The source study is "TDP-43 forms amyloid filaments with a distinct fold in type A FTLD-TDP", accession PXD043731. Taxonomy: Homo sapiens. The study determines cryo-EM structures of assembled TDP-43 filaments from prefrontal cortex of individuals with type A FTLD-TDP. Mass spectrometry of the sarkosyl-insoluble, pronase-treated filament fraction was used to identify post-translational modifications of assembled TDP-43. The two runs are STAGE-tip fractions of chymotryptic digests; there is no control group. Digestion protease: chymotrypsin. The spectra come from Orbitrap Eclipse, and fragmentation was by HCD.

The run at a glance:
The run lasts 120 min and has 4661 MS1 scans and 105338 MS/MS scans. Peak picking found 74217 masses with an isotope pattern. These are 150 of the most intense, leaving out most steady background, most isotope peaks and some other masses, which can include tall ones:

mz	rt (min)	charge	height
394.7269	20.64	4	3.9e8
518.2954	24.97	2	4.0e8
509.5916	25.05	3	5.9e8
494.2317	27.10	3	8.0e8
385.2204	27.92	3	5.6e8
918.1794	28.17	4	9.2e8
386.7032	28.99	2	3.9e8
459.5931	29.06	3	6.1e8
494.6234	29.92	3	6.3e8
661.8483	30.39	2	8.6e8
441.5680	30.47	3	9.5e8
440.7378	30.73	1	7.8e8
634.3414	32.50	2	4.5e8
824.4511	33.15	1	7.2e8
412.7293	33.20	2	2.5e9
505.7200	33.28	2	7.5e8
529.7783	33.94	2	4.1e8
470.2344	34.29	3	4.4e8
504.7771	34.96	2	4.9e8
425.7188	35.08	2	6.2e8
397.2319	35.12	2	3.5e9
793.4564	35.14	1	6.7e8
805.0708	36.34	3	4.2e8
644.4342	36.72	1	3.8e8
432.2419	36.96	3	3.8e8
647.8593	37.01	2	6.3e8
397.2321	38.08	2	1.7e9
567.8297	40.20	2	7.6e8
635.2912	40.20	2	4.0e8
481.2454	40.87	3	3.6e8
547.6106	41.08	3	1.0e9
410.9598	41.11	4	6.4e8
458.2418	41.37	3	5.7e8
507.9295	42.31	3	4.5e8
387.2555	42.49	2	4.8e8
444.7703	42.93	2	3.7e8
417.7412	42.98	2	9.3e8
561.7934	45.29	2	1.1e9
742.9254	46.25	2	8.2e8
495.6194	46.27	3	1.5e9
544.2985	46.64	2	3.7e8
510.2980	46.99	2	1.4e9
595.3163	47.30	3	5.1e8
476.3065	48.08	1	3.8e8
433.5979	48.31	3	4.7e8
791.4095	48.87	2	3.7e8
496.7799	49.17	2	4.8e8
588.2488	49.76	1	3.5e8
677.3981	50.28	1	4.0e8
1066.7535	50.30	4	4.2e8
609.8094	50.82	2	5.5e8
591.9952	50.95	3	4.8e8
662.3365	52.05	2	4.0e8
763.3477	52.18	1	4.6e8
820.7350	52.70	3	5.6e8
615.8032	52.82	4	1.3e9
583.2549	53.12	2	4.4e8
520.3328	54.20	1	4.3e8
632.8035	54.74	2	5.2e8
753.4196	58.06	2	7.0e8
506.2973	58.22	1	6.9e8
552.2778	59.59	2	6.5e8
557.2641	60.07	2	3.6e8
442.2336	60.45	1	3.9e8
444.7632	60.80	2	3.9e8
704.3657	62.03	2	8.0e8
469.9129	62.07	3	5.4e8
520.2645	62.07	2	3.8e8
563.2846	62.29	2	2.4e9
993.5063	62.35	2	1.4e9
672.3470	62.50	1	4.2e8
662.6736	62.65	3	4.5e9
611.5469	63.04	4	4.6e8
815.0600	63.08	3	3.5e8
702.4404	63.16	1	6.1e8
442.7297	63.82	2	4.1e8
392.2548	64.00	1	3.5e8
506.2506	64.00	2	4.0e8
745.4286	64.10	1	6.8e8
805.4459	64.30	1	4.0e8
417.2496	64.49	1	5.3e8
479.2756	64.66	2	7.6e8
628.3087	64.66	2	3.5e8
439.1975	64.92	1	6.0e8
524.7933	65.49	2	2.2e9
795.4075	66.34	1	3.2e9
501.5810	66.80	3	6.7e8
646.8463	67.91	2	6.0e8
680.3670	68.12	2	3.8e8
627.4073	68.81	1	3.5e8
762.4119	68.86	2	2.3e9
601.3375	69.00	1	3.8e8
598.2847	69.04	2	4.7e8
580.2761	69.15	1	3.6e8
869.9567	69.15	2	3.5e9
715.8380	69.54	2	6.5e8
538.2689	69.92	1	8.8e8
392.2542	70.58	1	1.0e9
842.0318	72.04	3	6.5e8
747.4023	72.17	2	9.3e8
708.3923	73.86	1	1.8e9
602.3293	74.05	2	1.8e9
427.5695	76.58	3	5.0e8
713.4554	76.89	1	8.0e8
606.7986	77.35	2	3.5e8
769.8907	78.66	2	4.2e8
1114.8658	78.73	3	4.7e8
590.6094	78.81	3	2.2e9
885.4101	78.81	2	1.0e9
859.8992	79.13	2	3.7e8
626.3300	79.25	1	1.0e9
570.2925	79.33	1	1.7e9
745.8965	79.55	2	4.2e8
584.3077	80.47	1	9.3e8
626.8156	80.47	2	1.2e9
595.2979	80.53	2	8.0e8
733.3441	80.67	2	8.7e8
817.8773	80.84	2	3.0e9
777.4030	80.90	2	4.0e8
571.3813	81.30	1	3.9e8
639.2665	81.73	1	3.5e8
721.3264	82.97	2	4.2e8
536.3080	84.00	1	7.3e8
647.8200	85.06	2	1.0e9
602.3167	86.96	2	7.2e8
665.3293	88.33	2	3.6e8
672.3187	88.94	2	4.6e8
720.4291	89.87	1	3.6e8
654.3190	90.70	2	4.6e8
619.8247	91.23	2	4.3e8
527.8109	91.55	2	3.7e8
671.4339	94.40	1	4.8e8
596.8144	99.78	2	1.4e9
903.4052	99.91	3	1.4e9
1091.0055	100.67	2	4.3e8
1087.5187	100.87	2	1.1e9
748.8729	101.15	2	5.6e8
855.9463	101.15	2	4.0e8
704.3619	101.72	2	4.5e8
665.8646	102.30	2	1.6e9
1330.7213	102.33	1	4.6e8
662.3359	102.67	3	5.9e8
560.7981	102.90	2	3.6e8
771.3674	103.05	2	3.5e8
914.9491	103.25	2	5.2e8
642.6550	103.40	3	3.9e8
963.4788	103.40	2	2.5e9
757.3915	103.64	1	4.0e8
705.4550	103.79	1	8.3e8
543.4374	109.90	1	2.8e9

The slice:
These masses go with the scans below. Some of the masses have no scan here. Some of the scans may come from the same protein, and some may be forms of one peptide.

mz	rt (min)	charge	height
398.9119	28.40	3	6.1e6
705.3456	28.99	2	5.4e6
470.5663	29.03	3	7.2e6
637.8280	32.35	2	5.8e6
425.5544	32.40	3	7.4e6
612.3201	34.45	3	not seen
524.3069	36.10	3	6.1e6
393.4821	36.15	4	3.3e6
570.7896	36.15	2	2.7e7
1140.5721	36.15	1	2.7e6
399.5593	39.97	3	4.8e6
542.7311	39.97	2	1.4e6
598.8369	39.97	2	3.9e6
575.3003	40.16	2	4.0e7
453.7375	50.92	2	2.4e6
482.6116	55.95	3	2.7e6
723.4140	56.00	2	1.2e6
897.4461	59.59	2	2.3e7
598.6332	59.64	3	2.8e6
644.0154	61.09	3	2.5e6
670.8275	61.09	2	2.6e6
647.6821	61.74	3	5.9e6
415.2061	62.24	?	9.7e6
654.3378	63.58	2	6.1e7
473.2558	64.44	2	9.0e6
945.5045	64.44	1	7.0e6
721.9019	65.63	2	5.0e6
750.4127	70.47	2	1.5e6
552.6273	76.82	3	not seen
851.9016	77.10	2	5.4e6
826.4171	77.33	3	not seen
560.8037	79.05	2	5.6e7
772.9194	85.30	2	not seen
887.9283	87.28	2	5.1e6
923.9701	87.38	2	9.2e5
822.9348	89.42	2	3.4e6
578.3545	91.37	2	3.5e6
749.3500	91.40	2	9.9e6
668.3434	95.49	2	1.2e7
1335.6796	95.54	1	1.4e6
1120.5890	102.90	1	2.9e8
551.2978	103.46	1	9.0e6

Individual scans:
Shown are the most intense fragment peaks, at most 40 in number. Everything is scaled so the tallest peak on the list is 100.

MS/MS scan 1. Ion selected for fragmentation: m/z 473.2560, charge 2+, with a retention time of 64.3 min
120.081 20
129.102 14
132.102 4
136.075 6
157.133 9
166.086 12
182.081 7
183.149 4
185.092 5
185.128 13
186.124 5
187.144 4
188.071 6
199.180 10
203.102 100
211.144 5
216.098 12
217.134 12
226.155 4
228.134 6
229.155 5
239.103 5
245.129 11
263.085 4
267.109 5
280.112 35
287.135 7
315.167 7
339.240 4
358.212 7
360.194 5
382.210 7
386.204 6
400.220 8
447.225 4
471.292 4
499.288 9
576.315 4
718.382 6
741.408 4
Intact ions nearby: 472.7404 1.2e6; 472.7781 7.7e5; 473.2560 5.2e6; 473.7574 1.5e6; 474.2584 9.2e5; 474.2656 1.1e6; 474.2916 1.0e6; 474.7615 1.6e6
Identified fragments: 203.10: y2 +PS; 447.23: y4 +PF; 185.13: b2 +LA; 400.22: b4 +SQ; 499.29: b5 +V; 185.09: y2-H2O; 382.21: b4-H2O; 157.13: a2; 471.29: a5; 216.10: int(SQ); 217.13: int(PF-CO); 228.13: int(QV); 245.13: int(PF); 287.14: int(ASQ); 315.17: int(SQV); 386.20: int(ASQV); 120.08: immonium F
Peptide candidates:
  LASQVPFPS - almost certain, 99%
Protein: 3-hydroxyacyl-CoA dehydrogenase type-2 (HSD17B10, Q99714)

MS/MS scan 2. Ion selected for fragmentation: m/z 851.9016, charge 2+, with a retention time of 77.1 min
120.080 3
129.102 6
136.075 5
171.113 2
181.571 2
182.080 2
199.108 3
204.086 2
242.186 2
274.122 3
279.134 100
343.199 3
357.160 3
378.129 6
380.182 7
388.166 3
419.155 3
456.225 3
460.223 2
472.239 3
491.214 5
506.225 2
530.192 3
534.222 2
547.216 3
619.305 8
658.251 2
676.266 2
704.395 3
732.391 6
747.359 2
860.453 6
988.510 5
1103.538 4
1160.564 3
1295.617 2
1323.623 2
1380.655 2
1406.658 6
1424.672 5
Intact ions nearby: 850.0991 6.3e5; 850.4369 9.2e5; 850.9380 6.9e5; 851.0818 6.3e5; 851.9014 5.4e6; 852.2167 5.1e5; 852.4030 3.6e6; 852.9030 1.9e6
Identified fragments: 182.08: y1 +Y; 279.13: y2 +P; 380.18: y3 +T; 242.19: b2 +IK; 472.24: b4 +DD; 619.31: b5 +F; 732.39: b6 +L; 860.45: b7 +Q; 988.51: b8 +Q; 1103.54: b9 +N(deam); 1160.56: b10 +G; 1323.62: b11 +Y; 1424.67: b12 +T; 1406.66: b12-H2O; 704.40: a6; 171.11: int(TP-CO); 199.11: int(TP); 378.13: int(DDF); 491.21: int(DDFL); 506.23: int(KDDF); 120.08: immonium F; 136.08: immonium Y
Peptide candidates:
  IKDDFLQQN(deam)GYTPY - almost certain, 99%
Protein: V-type proton ATPase catalytic subunit A (ATP6V1A, P38606)

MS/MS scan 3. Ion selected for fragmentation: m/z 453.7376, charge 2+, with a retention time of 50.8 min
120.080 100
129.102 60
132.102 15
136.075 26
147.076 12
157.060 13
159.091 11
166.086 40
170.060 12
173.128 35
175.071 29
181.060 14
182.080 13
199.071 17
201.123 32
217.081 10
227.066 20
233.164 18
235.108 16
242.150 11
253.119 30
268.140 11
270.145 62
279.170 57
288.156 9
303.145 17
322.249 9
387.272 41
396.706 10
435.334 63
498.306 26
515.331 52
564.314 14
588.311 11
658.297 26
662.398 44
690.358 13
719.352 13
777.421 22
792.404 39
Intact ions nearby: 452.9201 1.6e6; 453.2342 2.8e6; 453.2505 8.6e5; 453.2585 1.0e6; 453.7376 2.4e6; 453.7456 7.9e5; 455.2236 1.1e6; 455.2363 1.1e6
Identified fragments: 132.10: y1 +L; 387.27: y3 +RV; 515.33: y4 +Q; 662.40: y5 +F; 777.42: y6 +D; 498.31: y4-NH3; 227.07: b2-H2O; 658.30: b5-H2O; 217.08: a2; 120.08: immonium F
Peptide candidates:
  EDFQRVL - almost certain, 98%
Protein: 3-hydroxyacyl-CoA dehydrogenase type-2 (HSD17B10, Q99714)

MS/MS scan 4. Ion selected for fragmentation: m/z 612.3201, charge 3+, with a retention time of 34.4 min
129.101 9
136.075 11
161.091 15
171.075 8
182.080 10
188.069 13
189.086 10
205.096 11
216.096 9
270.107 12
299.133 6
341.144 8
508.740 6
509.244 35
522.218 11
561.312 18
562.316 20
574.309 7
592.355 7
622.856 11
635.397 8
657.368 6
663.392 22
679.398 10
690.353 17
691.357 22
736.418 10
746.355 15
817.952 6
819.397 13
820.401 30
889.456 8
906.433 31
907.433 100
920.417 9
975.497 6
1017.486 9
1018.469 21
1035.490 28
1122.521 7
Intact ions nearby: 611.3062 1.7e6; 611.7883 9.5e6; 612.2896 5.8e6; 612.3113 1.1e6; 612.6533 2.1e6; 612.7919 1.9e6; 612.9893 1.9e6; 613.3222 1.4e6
Identified fragments: 182.08: y1 +Y; 522.22: y5; 592.36: b6; 663.39: b7 +A; 657.37: b13++; 635.40: a7; 136.08: immonium Y
Peptide candidates:
  LRAPPGAPEKQPAPGDAY - about even, 60%
Protein: Synaptophysin (SYP, P08247), if the peptide is right

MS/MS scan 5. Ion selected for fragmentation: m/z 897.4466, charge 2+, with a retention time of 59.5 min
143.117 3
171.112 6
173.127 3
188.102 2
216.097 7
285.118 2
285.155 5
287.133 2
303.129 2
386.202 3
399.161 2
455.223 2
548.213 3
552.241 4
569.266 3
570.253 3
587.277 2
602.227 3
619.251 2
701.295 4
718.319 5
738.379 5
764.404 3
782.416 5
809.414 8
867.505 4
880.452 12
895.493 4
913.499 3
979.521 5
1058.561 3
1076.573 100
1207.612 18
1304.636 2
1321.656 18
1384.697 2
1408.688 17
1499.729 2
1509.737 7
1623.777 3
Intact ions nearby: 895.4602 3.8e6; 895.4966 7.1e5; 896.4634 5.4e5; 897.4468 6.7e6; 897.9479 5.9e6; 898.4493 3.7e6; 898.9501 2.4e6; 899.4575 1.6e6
Identified fragments: 738.38: y6; 809.41: y7 +A; 880.45: y8 +A; 979.52: y9 +V; 1076.57: y10 +P; 1207.61: y11 +M; 1321.66: y12 +N; 1408.69: y13 +S; 1509.74: y14 +T; 1623.78: y15 +N; 171.11: b2 +VA; 285.16: b3 +N; 386.20: b4 +T; 587.28: b6 +SN; 718.32: b7 +M; 1499.73: b15; 1058.56: y10-H2O; 1304.64: y12-NH3; 455.22: b5-H2O; 569.27: b6-H2O; 570.25: b6-NH3; 701.30: b7-NH3; 143.12: a2; 188.10: int(NT-CO); 216.10: int(NT); 285.12: int(NTS-H2O); 287.13: int(ANT); 303.13: int(NTS)
Peptide candidates:
  VANTSNMPVAAREASIY - almost certain, 99%
Protein: V-type proton ATPase catalytic subunit A (ATP6V1A, P38606)

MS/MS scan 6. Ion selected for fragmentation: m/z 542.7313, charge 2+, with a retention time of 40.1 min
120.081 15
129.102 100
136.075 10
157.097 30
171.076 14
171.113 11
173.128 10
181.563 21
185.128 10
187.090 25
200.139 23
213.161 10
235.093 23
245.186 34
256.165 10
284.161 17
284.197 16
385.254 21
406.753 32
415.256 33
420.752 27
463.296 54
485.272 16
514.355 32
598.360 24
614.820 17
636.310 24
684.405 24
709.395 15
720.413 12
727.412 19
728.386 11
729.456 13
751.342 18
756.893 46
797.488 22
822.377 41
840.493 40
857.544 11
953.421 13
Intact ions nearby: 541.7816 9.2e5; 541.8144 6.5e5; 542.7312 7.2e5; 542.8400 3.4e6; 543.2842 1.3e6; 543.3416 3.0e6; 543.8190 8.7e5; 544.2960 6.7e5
Identified fragments: 636.31: y5; 751.34: y6 +D; 822.38: y7 +A; 953.42: y8 +M; 235.09: a2
Peptide candidates:
  MMADSTSRW - highly likely, 90%
Protein: V-type proton ATPase catalytic subunit A (ATP6V1A, P38606)

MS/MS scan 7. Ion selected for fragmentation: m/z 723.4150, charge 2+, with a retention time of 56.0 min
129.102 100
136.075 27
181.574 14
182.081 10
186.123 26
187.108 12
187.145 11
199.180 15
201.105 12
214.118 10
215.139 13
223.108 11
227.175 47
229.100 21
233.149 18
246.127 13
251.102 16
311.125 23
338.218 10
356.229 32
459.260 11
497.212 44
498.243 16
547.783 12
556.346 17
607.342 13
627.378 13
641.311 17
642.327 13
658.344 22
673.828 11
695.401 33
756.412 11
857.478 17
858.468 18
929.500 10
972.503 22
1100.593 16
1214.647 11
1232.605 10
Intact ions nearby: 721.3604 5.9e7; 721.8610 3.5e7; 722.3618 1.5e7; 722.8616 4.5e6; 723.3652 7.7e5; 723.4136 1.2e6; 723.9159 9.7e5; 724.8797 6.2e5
Identified fragments: 233.15: y2 +TL; 356.23: b4; 556.35: b6 +SL; 627.38: b7 +A; 756.41: b8 +E; 857.48: b9 +T; 972.50: b10 +D; 1100.59: b11 +K; 607.34: b12++ +I; 215.14: y2-H2O; 338.22: b4-H2O; 129.10: a2
Peptide candidates:
  VGKASLAETDKITL - almost certain, 99%
Protein: V-type proton ATPase catalytic subunit A (ATP6V1A, P38606)

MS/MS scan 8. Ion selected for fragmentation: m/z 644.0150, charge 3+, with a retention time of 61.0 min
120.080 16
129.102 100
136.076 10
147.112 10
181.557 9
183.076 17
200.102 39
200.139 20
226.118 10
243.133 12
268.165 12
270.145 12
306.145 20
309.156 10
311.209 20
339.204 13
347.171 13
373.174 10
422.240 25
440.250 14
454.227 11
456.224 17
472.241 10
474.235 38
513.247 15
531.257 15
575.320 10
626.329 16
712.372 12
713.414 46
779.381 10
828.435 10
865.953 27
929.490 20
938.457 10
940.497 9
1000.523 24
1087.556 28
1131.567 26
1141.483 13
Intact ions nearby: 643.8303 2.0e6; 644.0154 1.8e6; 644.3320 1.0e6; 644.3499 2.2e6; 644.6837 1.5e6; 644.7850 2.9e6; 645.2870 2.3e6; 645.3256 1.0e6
Identified fragments: 147.11: y1 +K; 713.41: y6; 828.44: y7 +D; 929.49: y8 +T; 1000.52: y9 +A; 1131.57: y10 +M; 865.95: y16++; 200.14: b2 +AK; 779.38: b15++; 129.10: y1-H2O; 120.08: b3-H2O++; 440.25: b5-NH3; 454.23: int(PENI); 474.24: int(DVKM)
Peptide candidates:
  AKGLSDVKMATDPENIIK - highly likely, 90%
Protein: Synaptophysin (SYP, P08247)

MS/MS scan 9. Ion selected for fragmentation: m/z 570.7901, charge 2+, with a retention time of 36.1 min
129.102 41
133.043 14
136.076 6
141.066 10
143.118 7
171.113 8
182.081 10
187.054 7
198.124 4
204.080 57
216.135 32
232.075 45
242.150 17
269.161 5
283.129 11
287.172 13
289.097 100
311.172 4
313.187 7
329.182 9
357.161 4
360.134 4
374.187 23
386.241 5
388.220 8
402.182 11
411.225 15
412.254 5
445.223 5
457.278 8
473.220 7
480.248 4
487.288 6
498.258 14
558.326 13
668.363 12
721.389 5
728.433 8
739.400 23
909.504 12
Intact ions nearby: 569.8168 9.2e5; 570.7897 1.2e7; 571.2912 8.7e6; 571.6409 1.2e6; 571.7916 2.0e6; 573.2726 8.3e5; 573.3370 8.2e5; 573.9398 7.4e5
Identified fragments: 182.08: y1 +Y; 283.13: y2 +T; 411.23: y3 +K; 498.26: y4 +S; 668.36: y6 +VA; 739.40: y7 +A; 909.50: y9 +GI; 232.08: b2 +C(cam)A; 289.10: b3 +G; 402.18: b4 +I; 473.22: b5 +A; 480.25: y4-H2O; 721.39: y7-H2O; 133.04: a1; 204.08: a2; 374.19: a4; 445.22: a5; 143.12: int(GI-CO); 171.11: int(GI); 198.12: int(SK-H2O); 216.14: int(SK); 242.15: int(AGI); 269.16: int(ASK-H2O); 287.17: int(ASK); 313.19: int(AGIA); 329.18: int(AVAS); 386.24: int(VASK); 388.22: int(ASKT); 136.08: immonium Y
Peptide candidates:
  C(cam)AGIAVASKTY - almost certain, 99%
Protein: 3-hydroxyacyl-CoA dehydrogenase type-2 (HSD17B10, Q99714)

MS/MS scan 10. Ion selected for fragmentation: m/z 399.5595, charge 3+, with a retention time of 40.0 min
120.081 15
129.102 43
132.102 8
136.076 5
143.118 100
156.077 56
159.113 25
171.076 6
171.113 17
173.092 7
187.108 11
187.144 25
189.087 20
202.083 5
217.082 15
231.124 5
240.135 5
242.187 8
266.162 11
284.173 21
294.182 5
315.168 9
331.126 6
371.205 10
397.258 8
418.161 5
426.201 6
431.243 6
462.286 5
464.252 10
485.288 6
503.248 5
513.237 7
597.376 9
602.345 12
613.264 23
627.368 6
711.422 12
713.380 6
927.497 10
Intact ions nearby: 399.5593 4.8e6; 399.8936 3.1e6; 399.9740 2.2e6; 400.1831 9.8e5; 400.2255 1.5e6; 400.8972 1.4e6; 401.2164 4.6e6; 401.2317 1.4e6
Identified fragments: 156.08: y1 +H; 284.17: y2 +K; 397.26: y3 +I; 597.38: y5 +SL; 711.42: y6 +N; 927.50: y8 +SE; 464.25: y8++; 171.11: b2 +GI; 266.16: y2-H2O; 143.12: a2; 242.19: a3; 159.11: int(VS-CO); 187.11: int(VS); 189.09: int(SE-CO); 202.08: int(NS); 217.08: int(SE); 315.17: int(NSL); 331.13: int(SEN); 418.16: int(SENS)
Peptide candidates:
  GIVSENSLIKH - almost certain, 99%
Protein: V-type proton ATPase catalytic subunit A (ATP6V1A, P38606)

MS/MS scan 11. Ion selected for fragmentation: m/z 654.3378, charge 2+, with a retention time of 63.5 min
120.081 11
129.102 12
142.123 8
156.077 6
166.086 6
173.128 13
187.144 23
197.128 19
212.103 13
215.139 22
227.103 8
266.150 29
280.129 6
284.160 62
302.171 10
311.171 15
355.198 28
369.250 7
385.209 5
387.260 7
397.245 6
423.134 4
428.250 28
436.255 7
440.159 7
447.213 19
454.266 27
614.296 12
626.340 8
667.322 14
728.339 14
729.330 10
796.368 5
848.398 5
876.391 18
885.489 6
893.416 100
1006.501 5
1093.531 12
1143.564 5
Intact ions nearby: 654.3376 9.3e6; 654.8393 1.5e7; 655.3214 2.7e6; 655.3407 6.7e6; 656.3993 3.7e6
Identified fragments: 166.09: y1 +F; 280.13: y2 +N; 440.16: y3 +C(cam); 667.32: y5 +KV; 796.37: y6 +E; 893.42: y7 +P; 447.21: y7++; 1006.50: y8 +L; 1093.53: y9 +S; 215.14: b2 +LT; 302.17: b3 +S; 423.13: y3-NH3; 876.39: y7-NH3; 197.13: b2-H2O; 284.16: b3-H2O; 397.25: b4-H2O; 187.14: a2; 227.10: int(PE); 355.20: int(PEK); 454.27: int(PEKV); 614.30: int(PEKVC(cam)); 728.34: int(PEKVC(cam)N); 120.08: immonium F
Peptide candidates:
  LTSLPEKVC(cam)NF - almost certain, 99%
Protein: 3-hydroxyacyl-CoA dehydrogenase type-2 (HSD17B10, Q99714)

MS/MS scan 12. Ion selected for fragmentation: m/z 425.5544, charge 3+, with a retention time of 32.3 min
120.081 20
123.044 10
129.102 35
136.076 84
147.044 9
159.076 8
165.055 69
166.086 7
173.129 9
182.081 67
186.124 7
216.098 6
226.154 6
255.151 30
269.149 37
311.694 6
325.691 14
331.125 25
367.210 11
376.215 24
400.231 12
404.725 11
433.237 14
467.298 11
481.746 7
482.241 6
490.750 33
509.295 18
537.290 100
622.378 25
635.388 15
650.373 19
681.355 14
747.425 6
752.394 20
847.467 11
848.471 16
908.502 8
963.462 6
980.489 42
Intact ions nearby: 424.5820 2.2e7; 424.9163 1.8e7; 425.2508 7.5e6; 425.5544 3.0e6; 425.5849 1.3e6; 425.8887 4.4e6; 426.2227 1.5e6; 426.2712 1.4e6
Identified fragments: 182.08: y1 +Y; 400.23: b4; 537.29: b5 +H; 269.15: b5++; 650.37: b6 +I; 325.69: b6++; 376.22: b7++ +T; 404.73: b8++ +G; 433.24: b9++ +G; 980.49: b10 +D; 490.75: b10++; 120.08: b2-NH3++; 367.21: b7-H2O++; 963.46: b10-NH3; 481.75: b10-H2O++; 482.24: b10-NH3++; 509.30: a5; 622.38: a6; 159.08: int(TG); 216.10: int(TGG); 331.13: int(TGGD); 136.08: immonium Y
Peptide candidates:
  RVGSHITGGDIY - almost certain, 99%
Protein: V-type proton ATPase catalytic subunit A (ATP6V1A, P38606)

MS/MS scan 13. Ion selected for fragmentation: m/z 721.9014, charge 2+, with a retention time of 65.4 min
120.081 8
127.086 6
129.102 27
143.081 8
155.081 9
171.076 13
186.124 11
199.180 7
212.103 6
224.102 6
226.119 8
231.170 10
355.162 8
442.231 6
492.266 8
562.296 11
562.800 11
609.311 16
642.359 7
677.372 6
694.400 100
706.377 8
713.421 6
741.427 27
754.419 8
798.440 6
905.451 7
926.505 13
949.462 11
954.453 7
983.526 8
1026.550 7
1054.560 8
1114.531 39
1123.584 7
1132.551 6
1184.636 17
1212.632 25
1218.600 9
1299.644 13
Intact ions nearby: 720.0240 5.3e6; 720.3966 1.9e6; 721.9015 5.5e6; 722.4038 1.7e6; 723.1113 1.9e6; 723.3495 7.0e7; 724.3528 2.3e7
Identified fragments: 231.17: y2 +VL; 642.36: b6; 741.43: b7 +V; 798.44: b8 +G; 926.51: b9 +Q; 983.53: b10 +G; 492.27: b10++; 1054.56: b11 +A; 1212.63: b13 +SA; 677.37: y14-H2O++; 155.08: b2-H2O; 226.12: b3-H2O; 355.16: b4-H2O; 1123.58: b12-H2O; 562.30: b12-H2O++; 1184.64: a13; 562.80: b12-H2O++ isotope
Peptide candidates:
  ATAERLVGQGASAVL - almost certain, 99%
Protein: 3-hydroxyacyl-CoA dehydrogenase type-2 (HSD17B10, Q99714)

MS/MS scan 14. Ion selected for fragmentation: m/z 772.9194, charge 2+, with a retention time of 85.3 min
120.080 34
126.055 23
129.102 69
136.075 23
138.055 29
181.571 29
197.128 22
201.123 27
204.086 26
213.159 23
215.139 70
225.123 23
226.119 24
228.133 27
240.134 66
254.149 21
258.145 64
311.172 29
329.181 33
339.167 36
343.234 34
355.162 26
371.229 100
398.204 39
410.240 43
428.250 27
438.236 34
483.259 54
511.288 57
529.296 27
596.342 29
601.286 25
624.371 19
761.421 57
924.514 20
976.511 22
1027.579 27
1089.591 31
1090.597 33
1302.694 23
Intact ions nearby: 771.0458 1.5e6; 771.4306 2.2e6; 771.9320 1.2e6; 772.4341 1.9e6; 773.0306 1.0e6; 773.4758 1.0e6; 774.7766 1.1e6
Identified fragments: 761.42: y6; 976.51: y8 +NT; 1089.59: y9 +I; 1302.69: y12 +GGV; 225.12: b2-H2O; 339.17: b4-H2O; 438.24: b5-H2O; 215.14: a2; 228.13: int(LGG); 311.17: int(INT-H2O); 329.18: int(INT); 355.16: int(PQE); 371.23: int(EKI); 428.25: int(VINT); 483.26: int(PQEK); 596.34: int(PQEKI); 120.08: immonium F; 1090.60: y9 isotope
Peptide candidates:
  ELGGVINTPQEKIF - highly likely, 90%
Protein: BBSome complex member BBS7 (BBS7, Q8IWZ6)

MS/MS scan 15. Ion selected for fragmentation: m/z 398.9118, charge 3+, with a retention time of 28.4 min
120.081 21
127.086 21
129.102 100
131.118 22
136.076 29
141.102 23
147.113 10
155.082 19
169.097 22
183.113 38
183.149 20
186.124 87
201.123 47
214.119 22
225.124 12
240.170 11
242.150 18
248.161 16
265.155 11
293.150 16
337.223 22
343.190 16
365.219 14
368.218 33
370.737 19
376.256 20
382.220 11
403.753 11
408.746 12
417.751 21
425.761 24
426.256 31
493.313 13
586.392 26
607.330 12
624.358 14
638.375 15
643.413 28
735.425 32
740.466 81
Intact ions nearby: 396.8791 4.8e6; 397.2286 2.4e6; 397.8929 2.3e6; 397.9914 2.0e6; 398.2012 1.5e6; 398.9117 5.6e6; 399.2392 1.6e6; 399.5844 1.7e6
Identified fragments: 147.11: y1 +K; 248.16: y2 +T; 376.26: y3 +K; 586.39: y5 +PI; 643.41: y6 +G; 740.47: y7 +P; 370.74: y7++; 214.12: b2 +NV; 129.10: y1-H2O; 425.76: y8-H2O++; 426.26: y8-NH3++; 186.12: a2; 365.22: int(PGPI); 493.31: int(PGPIK)
Peptide candidates:
  NVIQPGPIKTK - almost certain, 99%
Protein: 2,4-dienoyl-CoA reductase [(3E)-enoyl-CoA-producing], mitochondrial (DECR1, Q16698)

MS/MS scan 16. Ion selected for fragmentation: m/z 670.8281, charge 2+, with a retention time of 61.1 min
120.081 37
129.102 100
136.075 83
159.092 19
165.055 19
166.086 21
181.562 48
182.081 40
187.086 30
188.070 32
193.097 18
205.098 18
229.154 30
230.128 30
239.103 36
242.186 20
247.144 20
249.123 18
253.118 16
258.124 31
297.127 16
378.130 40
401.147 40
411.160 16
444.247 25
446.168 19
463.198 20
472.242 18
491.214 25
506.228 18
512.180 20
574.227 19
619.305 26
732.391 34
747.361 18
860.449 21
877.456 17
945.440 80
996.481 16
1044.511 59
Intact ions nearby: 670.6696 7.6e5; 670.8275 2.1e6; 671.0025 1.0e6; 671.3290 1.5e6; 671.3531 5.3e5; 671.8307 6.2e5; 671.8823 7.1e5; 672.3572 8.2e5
Relative to scan 2, the neutral mass is about 362.15 Da lighter. The peaks in common include that scan's b2, b4, b5, b6, b7 and y1.
Identified fragments: 182.08: y1 +Y; 239.10: y2 +G; 242.19: b2 +IK; 472.24: b4 +DD; 619.31: b5 +F; 732.39: b6 +L; 860.45: b7 +Q; 444.25: a4; 378.13: int(DDF); 491.21: int(DDFL); 120.08: immonium F; 136.08: immonium Y
Peptide candidates:
  IKDDFLQQNGY - almost certain, 99%
Protein: V-type proton ATPase catalytic subunit A (ATP6V1A, P38606)

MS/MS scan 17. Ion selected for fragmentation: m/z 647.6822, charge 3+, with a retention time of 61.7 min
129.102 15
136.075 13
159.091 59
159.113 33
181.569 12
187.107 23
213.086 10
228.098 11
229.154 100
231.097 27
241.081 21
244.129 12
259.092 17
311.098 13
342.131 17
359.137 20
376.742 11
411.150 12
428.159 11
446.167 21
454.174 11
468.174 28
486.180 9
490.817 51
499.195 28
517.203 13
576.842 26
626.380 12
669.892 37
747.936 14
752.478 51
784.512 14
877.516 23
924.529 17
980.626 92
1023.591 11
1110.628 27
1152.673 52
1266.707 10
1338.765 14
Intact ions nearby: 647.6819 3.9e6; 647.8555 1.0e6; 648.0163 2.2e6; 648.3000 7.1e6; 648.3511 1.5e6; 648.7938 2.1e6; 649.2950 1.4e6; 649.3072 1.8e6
Identified fragments: 229.15: y2 +PL; 784.51: y7; 980.63: y9 +PV; 490.82: y9++; 1152.67: y11 +GD; 576.84: y11++; 626.38: y12++ +V; 1338.77: y13 +S; 669.89: y13++; 747.94: y15++ +GV; 259.09: b2 +EE; 241.08: b2-H2O; 342.13: b3-H2O; 486.18: b5-H2O; 231.10: a2; 159.11: int(VS-CO); 187.11: int(VS); 213.09: int(DP); 244.13: int(SGV)
Peptide candidates:
  EETSGVSVGDPVLRTGKPL - highly likely, 90%
Protein: V-type proton ATPase catalytic subunit A (ATP6V1A, P38606)

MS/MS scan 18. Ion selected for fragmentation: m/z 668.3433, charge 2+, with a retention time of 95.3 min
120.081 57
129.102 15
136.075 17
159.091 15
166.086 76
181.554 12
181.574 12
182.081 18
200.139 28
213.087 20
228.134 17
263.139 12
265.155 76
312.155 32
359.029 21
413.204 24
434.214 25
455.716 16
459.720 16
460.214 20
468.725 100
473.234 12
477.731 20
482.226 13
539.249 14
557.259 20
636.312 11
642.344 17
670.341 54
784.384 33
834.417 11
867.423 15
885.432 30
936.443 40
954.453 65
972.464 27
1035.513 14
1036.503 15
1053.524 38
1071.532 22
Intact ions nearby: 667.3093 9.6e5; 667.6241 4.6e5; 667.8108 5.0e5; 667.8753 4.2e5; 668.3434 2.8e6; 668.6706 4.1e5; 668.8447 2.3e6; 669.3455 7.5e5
Identified fragments: 166.09: y1 +F; 265.16: y2 +V; 213.09: b2 +DP; 312.16: b3 +V; 413.20: b4 +T; 557.26: b6 +SG; 670.34: b7 +L; 784.38: b8 +N; 885.43: b9 +T; 972.46: b10 +S; 1071.53: b11 +V; 482.23: b5-H2O; 539.25: b6-H2O; 867.42: b9-H2O; 954.45: b10-H2O; 1053.52: b11-H2O; 642.34: a7; 200.14: int(LN-CO); 228.13: int(LN); 120.08: immonium F
Peptide candidates:
  DPVTSGLNTSVVF - almost certain, 99%
Protein: Synaptophysin (SYP, P08247)

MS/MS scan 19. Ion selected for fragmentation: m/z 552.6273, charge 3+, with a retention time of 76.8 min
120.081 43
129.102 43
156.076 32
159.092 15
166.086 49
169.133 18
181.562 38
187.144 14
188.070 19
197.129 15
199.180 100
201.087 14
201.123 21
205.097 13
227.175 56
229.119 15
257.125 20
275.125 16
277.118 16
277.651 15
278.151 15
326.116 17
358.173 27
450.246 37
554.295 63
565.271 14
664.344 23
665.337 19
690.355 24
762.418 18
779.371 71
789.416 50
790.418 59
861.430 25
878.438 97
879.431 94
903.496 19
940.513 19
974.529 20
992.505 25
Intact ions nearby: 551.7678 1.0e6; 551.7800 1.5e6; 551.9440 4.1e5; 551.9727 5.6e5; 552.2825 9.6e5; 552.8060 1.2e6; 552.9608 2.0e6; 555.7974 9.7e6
Identified fragments: 156.08: y1 +H; 257.13: y2 +T; 358.17: y3 +T; 554.30: y5 +PV; 277.65: y5++; 789.42: b7; 120.08: immonium F
Peptide candidates:
  KLGFEDVIAEPVTTH - highly likely, 90%
Protein: Caveolin-2 (CAV2, P51636)

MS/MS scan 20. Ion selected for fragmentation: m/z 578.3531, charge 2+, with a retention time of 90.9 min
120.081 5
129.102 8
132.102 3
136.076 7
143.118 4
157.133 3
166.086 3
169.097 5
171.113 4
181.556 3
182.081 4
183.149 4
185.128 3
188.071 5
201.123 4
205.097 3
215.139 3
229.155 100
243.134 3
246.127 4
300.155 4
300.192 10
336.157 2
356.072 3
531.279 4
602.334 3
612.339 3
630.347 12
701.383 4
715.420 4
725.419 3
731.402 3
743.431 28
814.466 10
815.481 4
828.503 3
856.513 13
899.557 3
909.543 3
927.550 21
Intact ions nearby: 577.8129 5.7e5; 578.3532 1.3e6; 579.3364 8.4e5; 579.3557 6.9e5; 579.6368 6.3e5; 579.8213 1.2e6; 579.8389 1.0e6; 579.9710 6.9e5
Identified fragments: 132.10: y1 +L; 229.16: y2 +P; 300.19: y3 +A; 531.28: b5; 630.35: b6 +V; 743.43: b7 +I; 856.51: b8 +I; 927.55: b9 +A; 612.34: b6-H2O; 725.42: b7-H2O; 909.54: b9-H2O; 899.56: a9; 157.13: int(IA-CO); 169.10: int(AP); 185.13: int(IA); 201.12: int(VT)
Peptide candidates:
  KSVTDVIIAPL - almost certain, 99%
Protein: Caveolin-2 (CAV2, P51636)

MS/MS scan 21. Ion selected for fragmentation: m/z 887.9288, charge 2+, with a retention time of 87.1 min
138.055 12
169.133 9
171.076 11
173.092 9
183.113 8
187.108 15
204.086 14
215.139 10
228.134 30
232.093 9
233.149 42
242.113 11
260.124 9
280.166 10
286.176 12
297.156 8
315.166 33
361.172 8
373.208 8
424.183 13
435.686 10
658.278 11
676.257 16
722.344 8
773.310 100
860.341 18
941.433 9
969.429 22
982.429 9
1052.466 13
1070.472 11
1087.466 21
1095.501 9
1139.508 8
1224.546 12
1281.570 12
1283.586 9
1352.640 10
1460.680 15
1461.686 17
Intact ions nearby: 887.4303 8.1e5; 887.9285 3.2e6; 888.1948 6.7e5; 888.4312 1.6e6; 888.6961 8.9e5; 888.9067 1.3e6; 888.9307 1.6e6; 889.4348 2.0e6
Identified fragments: 233.15: y2 +TL; 1460.68: y15; 228.13: b3 +GAV; 315.17: b4 +S; 1087.47: b12; 1283.59: b14 +PV; 215.14: y2-H2O; 286.18: y3-H2O; 373.21: y4-H2O; 297.16: b4-H2O; 242.11: int(TSA-H2O); 260.12: int(TSA); 361.17: int(TSAT); 424.18: int(PPGGD); 1461.69: y15 isotope
Peptide candidates:
  GAVSPPGGDFSDPVTSATL - highly likely, 90%
Protein: V-type proton ATPase catalytic subunit A (ATP6V1A, P38606)

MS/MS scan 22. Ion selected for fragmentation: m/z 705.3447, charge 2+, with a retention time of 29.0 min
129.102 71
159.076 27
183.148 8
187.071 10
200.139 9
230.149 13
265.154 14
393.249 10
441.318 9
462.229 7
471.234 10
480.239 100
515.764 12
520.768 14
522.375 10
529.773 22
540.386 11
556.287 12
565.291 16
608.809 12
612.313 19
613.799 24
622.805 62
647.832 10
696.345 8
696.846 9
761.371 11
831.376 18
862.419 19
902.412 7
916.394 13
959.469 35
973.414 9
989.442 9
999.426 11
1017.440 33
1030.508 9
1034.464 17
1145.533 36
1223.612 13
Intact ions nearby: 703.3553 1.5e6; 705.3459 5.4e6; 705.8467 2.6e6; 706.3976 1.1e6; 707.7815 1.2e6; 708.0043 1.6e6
Identified fragments: 265.15: y2 +VF; 393.25: y3 +K; 1223.61: y11; 612.31: y11++; 647.83: y12++ +A; 187.07: b2 +DA; 916.39: b9; 1017.44: b10 +T; 1145.53: b11 +K; 622.81: b12++ +V; 999.43: b10-H2O; 613.80: b12-H2O++; 159.08: a2; 989.44: a10; 696.35: precursor-H2O++; 696.85: precursor-H2O++ isotope
Peptide candidates:
  DAPTC(cam)RGGTTKVF - almost certain, 99%
Protein: Synaptophysin (SYP, P08247)

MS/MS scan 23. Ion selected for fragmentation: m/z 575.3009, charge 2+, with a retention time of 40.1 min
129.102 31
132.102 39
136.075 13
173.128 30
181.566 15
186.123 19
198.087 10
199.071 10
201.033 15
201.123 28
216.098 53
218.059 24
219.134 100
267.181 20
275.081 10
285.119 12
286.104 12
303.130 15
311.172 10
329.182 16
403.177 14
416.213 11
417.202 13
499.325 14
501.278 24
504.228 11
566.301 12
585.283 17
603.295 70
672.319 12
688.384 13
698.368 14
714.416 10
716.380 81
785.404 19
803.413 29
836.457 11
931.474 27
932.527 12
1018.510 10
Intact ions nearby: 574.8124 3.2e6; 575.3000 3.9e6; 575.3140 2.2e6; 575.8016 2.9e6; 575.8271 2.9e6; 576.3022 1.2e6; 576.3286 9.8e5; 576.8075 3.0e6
Identified fragments: 132.10: y1 +L; 219.13: y2 +S; 932.53: y9; 218.06: b2 +GC(cam); 275.08: b3 +G; 403.18: b4 +K; 504.23: b5 +T; 603.30: b6 +V; 716.38: b7 +I; 803.41: b8 +S; 931.47: b9 +Q; 1018.51: b10 +S; 201.12: y2-H2O; 329.18: y3-H2O; 416.21: y4-H2O; 417.20: y4-NH3; 585.28: b6-H2O; 698.37: b7-H2O; 785.40: b8-H2O; 688.38: a7; 566.30: precursor-H2O++; 186.12: int(GK); 198.09: int(SQ-H2O); 216.10: int(SQ); 285.12: int(SQS-H2O); 303.13: int(SQS)
Peptide candidates:
  GC(cam)GKTVISQSL - almost certain, 99%
Protein: V-type proton ATPase catalytic subunit A (ATP6V1A, P38606)

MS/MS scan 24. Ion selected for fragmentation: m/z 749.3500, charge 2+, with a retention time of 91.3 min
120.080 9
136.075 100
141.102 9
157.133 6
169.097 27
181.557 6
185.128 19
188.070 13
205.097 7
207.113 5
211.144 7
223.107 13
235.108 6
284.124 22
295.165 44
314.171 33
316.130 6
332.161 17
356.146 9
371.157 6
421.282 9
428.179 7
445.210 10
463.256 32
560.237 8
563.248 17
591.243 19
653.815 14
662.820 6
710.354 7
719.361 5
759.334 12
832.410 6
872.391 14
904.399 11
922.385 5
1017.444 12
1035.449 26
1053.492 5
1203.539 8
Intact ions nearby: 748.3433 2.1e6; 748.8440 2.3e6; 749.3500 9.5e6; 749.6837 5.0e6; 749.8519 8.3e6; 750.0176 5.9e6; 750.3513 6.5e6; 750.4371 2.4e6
Identified fragments: 295.17: y2 +YL; 463.26: y4 +PA; 1053.49: y10; 185.13: b2 +LA; 314.17: b3 +E; 445.21: b4 +M; 872.39: b9; 1035.45: b10 +Y; 1203.54: b12 +PA; 1017.44: b10-H2O; 157.13: a2; 141.10: int(PA-CO); 169.10: int(PA); 207.11: int(AY-CO); 235.11: int(AY); 284.12: int(PAD); 332.16: int(YPA); 371.16: int(PADS); 428.18: int(PADSG); 591.24: int(PADSGY); 136.08: immonium Y
Peptide candidates:
  LAEMPADSGYPAYL - highly likely, 90%
Protein: V-type proton ATPase catalytic subunit A (ATP6V1A, P38606)

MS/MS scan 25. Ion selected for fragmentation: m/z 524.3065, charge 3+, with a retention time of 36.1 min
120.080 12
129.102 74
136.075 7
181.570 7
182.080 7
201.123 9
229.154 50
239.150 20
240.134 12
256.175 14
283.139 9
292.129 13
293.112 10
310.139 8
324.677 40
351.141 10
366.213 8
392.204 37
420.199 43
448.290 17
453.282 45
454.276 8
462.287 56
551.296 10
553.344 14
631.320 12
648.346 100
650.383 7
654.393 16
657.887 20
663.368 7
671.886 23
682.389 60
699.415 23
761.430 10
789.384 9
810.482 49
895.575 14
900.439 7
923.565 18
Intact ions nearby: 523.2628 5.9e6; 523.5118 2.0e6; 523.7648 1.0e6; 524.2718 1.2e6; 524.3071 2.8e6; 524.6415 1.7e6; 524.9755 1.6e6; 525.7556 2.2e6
Identified fragments: 229.15: y2 +PL; 366.21: y3 +H; 551.30: y5 +AN; 648.35: y6 +P; 324.68: y6++; 761.43: y7 +L; 256.18: b2 +VR; 553.34: b5 +PVT; 682.39: b6 +E; 810.48: b7 +K; 923.57: b8 +L; 462.29: b8++; 671.89: b12++; 631.32: y6-NH3; 239.15: b2-NH3; 120.08: b2-NH3++; 453.28: b8-H2O++; 663.37: b12-NH3++; 654.39: a6; 895.58: a8; 201.12: int(VT); 283.14: int(PAN); 420.20: int(PANH); 454.28: int(RPVT)
Peptide candidates:
  VRPVTEKLPANHPL - almost certain, 99%
Protein: V-type proton ATPase catalytic subunit A (ATP6V1A, P38606)

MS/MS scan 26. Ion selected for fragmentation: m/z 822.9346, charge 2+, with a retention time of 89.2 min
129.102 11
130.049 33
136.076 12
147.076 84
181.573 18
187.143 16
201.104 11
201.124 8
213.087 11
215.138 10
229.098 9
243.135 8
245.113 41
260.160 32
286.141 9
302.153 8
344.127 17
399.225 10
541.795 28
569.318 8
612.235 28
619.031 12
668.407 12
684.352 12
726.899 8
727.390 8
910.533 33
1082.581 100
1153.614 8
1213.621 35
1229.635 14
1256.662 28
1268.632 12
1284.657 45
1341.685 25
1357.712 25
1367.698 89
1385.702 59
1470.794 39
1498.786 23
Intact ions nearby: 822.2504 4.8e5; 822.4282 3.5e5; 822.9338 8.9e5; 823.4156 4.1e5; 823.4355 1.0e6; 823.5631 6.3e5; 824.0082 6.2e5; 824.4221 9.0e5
Identified fragments: 147.08: y1 +Q; 260.16: y2 +I; 286.14: b3 +VGE; 399.23: b4 +I; 668.41: b6 +IR; 910.53: b8 +LE; 1082.58: b10 +GD; 541.80: b10++; 1213.62: b11 +M; 1284.66: b12 +A; 1385.70: b13 +T; 1498.79: b14 +I; 130.05: y1-NH3; 243.14: y2-NH3; 1367.70: b13-H2O; 684.35: b13-H2O++; 129.10: a2; 1256.66: a12; 1357.71: a13; 1470.79: a14; 187.14: int(TI-CO); 215.14: int(TI)
Peptide candidates:
  VGEIIRLEGDMATIQ - almost certain, 99%
Protein: V-type proton ATPase catalytic subunit A (ATP6V1A, P38606)

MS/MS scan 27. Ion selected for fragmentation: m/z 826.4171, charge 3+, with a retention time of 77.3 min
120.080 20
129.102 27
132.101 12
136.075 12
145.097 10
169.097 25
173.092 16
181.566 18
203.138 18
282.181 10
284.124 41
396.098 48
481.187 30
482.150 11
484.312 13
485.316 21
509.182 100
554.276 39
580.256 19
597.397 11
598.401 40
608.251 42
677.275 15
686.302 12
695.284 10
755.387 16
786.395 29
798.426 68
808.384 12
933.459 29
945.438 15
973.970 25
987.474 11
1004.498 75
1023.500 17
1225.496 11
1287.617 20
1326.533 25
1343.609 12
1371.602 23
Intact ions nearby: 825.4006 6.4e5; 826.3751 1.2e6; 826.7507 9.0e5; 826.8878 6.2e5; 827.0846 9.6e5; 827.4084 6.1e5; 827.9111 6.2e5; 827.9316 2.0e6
Identified fragments: 132.10: y1 +L; 203.14: y2 +A; 786.40: b7; 933.46: b8 +F; 1004.50: b9 +A; 1287.62: b12 +PAD; 973.97: b18++; 1023.50: b19++ +V; 282.18: b3-NH3; 987.47: b9-NH3; 284.12: int(PAD); 120.08: immonium F
Peptide candidates:
  KLGNNC(cam)VFAPADVTSEKDVQTAL - highly likely, 90%
Protein: 3-hydroxyacyl-CoA dehydrogenase type-2 (HSD17B10, Q99714)

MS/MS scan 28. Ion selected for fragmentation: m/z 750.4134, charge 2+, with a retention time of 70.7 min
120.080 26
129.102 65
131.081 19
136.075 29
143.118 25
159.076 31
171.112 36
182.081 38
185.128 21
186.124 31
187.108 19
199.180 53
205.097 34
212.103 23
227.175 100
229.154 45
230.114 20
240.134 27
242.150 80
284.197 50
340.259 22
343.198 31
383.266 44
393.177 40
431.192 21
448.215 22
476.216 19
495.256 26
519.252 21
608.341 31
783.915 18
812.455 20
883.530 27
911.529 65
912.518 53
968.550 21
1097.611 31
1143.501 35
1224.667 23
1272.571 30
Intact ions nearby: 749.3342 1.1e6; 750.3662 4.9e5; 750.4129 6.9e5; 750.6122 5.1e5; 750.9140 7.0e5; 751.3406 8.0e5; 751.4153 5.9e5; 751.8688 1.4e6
Identified fragments: 171.11: b2 +GL; 242.15: b3 +A; 343.20: b4 +T; 812.46: b8; 911.53: b9 +V; 968.55: b10 +G; 1224.67: b13 +QGA; 143.12: a2; 883.53: a9; 212.10: int(ASA-H2O); 230.11: int(ASA)
Peptide candidates:
  GLATAERLVGQGASAV - highly likely, 90%
Protein: 3-hydroxyacyl-CoA dehydrogenase type-2 (HSD17B10, Q99714)

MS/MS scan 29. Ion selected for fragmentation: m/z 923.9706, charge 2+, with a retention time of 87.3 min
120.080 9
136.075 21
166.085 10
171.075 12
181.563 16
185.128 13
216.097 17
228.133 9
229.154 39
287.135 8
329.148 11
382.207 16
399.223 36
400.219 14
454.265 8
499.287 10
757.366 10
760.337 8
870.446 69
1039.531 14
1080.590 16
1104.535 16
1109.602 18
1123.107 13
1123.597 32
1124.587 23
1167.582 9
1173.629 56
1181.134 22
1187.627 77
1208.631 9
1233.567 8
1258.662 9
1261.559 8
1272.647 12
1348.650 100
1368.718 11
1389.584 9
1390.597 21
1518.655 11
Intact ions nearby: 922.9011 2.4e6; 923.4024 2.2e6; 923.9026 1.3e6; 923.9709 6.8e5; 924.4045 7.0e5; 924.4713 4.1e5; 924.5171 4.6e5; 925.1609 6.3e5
Against scan 1, this peptide measures about 901.43 Da heavier. The peaks in common include that scan's b2, b4 and b5. Shifted by that mass: that scan's y2 to 1104.54 (y10 here), y4 to 1348.65 (y12 here).
Identified fragments: 1104.54: y10; 1348.65: y12 +PF; 185.13: b2 +LA; 400.22: b4 +SQ; 499.29: b5 +V; 1368.72: b13; 382.21: b4-H2O; 287.14: int(ASQ); 120.08: immonium F; 136.08: immonium Y
Peptide candidates:
  LASQVPFPSRLGDPAEY - highly likely, 90%
Protein: 3-hydroxyacyl-CoA dehydrogenase type-2 (HSD17B10, Q99714)

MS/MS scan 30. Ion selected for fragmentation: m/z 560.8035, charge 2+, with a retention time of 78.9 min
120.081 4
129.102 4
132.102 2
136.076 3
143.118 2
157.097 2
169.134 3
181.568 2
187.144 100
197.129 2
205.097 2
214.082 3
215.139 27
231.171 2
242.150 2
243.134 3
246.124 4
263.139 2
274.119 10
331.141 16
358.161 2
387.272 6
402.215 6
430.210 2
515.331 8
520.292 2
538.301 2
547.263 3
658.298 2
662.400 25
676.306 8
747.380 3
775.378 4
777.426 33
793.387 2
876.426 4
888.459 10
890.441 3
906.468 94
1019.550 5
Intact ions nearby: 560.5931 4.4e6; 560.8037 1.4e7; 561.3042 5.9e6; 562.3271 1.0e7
Against scan 3, the neutral mass is about 214.13 Da heavier. Recurring here: scan 3's y1, y3, y4, y5 and y6.
Identified fragments: 132.10: y1 +L; 231.17: y2 +V; 387.27: y3 +R; 515.33: y4 +Q; 662.40: y5 +F; 777.43: y6 +D; 906.47: y7 +E; 1019.55: y8 +L; 215.14: b2 +TL; 890.44: b7; 888.46: y7-H2O; 197.13: b2-H2O; 187.14: a2; 243.13: int(LE); 358.16: int(LED); 547.26: int(DFQR); 120.08: immonium F
Peptide candidates:
  TLEDFQRVL - almost certain, 99%
Protein: 3-hydroxyacyl-CoA dehydrogenase type-2 (HSD17B10, Q99714)

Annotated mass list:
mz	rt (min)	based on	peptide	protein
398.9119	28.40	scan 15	NVIQPGPIKTK	DECR1
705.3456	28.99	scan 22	DAPTC(cam)RGGTTKVF	SYP
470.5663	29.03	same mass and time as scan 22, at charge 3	DAPTC(cam)RGGTTKVF	SYP
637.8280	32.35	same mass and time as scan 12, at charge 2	RVGSHITGGDIY	ATP6V1A
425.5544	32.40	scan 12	RVGSHITGGDIY	ATP6V1A
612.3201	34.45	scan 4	LRAPPGAPEKQPAPGDAY (uncertain)	SYP, if the peptide is right
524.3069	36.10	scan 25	VRPVTEKLPANHPL	ATP6V1A
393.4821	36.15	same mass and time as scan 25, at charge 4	VRPVTEKLPANHPL	ATP6V1A
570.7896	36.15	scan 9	C(cam)AGIAVASKTY	HSD17B10
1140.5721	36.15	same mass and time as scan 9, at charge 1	C(cam)AGIAVASKTY	HSD17B10
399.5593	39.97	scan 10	GIVSENSLIKH	ATP6V1A
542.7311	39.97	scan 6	MMADSTSRW	ATP6V1A
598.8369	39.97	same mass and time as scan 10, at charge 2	GIVSENSLIKH	ATP6V1A
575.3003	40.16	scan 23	GC(cam)GKTVISQSL	ATP6V1A
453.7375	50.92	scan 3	EDFQRVL	HSD17B10
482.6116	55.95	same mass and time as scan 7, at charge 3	VGKASLAETDKITL	ATP6V1A
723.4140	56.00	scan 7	VGKASLAETDKITL	ATP6V1A
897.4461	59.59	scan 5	VANTSNMPVAAREASIY	ATP6V1A
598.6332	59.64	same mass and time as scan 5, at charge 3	VANTSNMPVAAREASIY	ATP6V1A
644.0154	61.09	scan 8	AKGLSDVKMATDPENIIK	SYP
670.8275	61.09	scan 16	IKDDFLQQNGY	ATP6V1A
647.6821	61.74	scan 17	EETSGVSVGDPVLRTGKPL	ATP6V1A
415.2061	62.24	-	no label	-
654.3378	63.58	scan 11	LTSLPEKVC(cam)NF	HSD17B10
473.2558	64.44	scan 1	LASQVPFPS	HSD17B10
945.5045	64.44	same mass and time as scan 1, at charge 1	LASQVPFPS	HSD17B10
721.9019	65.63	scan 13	ATAERLVGQGASAVL	HSD17B10
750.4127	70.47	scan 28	GLATAERLVGQGASAV	HSD17B10
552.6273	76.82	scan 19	KLGFEDVIAEPVTTH	CAV2
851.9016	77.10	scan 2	IKDDFLQQN(deam)GYTPY	ATP6V1A
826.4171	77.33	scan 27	KLGNNC(cam)VFAPADVTSEKDVQTAL	HSD17B10
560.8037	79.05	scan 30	TLEDFQRVL	HSD17B10
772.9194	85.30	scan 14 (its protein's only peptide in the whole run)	ELGGVINTPQEKIF	BBS7 (rests on one peptide)
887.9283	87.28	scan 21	GAVSPPGGDFSDPVTSATL	ATP6V1A
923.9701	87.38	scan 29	LASQVPFPSRLGDPAEY	HSD17B10
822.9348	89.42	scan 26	VGEIIRLEGDMATIQ	ATP6V1A
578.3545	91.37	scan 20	KSVTDVIIAPL	CAV2
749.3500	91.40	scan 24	LAEMPADSGYPAYL	ATP6V1A
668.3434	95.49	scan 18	DPVTSGLNTSVVF	SYP
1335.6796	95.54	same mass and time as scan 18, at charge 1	DPVTSGLNTSVVF	SYP
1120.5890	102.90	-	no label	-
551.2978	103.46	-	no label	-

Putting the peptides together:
- Scans 1, 3, 9, 11, 13, 27, 28, 29 and 30: 9 peptides of 3-hydroxyacyl-CoA dehydrogenase type-2 (HSD17B10, Q99714). These scans cover residues 23-39, 53-75, 91-101, 110-118 and 206-233 of its 261 residues.
- Scans 2, 5, 6, 7, 10, 12, 16, 17, 21, 23, 24, 25 and 26: 13 peptides of V-type proton ATPase catalytic subunit A (ATP6V1A, P38606). These scans cover residues 51-65, 68-86, 142-164, 214-227, 253-263, 312-328, 346-354, 365-378, 408-426, 496-509 and 515-528 of its 617 residues.
- Scans 8, 18 and 22: 3 peptides of Synaptophysin (SYP, P08247). These scans cover residues 83-95, 161-178 and 195-207 of its 313 residues. Scan 4 may belong here too.
- Scans 19 and 20: 2 peptides of Caveolin-2 (CAV2, P51636). These scans cover residues 50-64 and 134-144 of its 162 residues.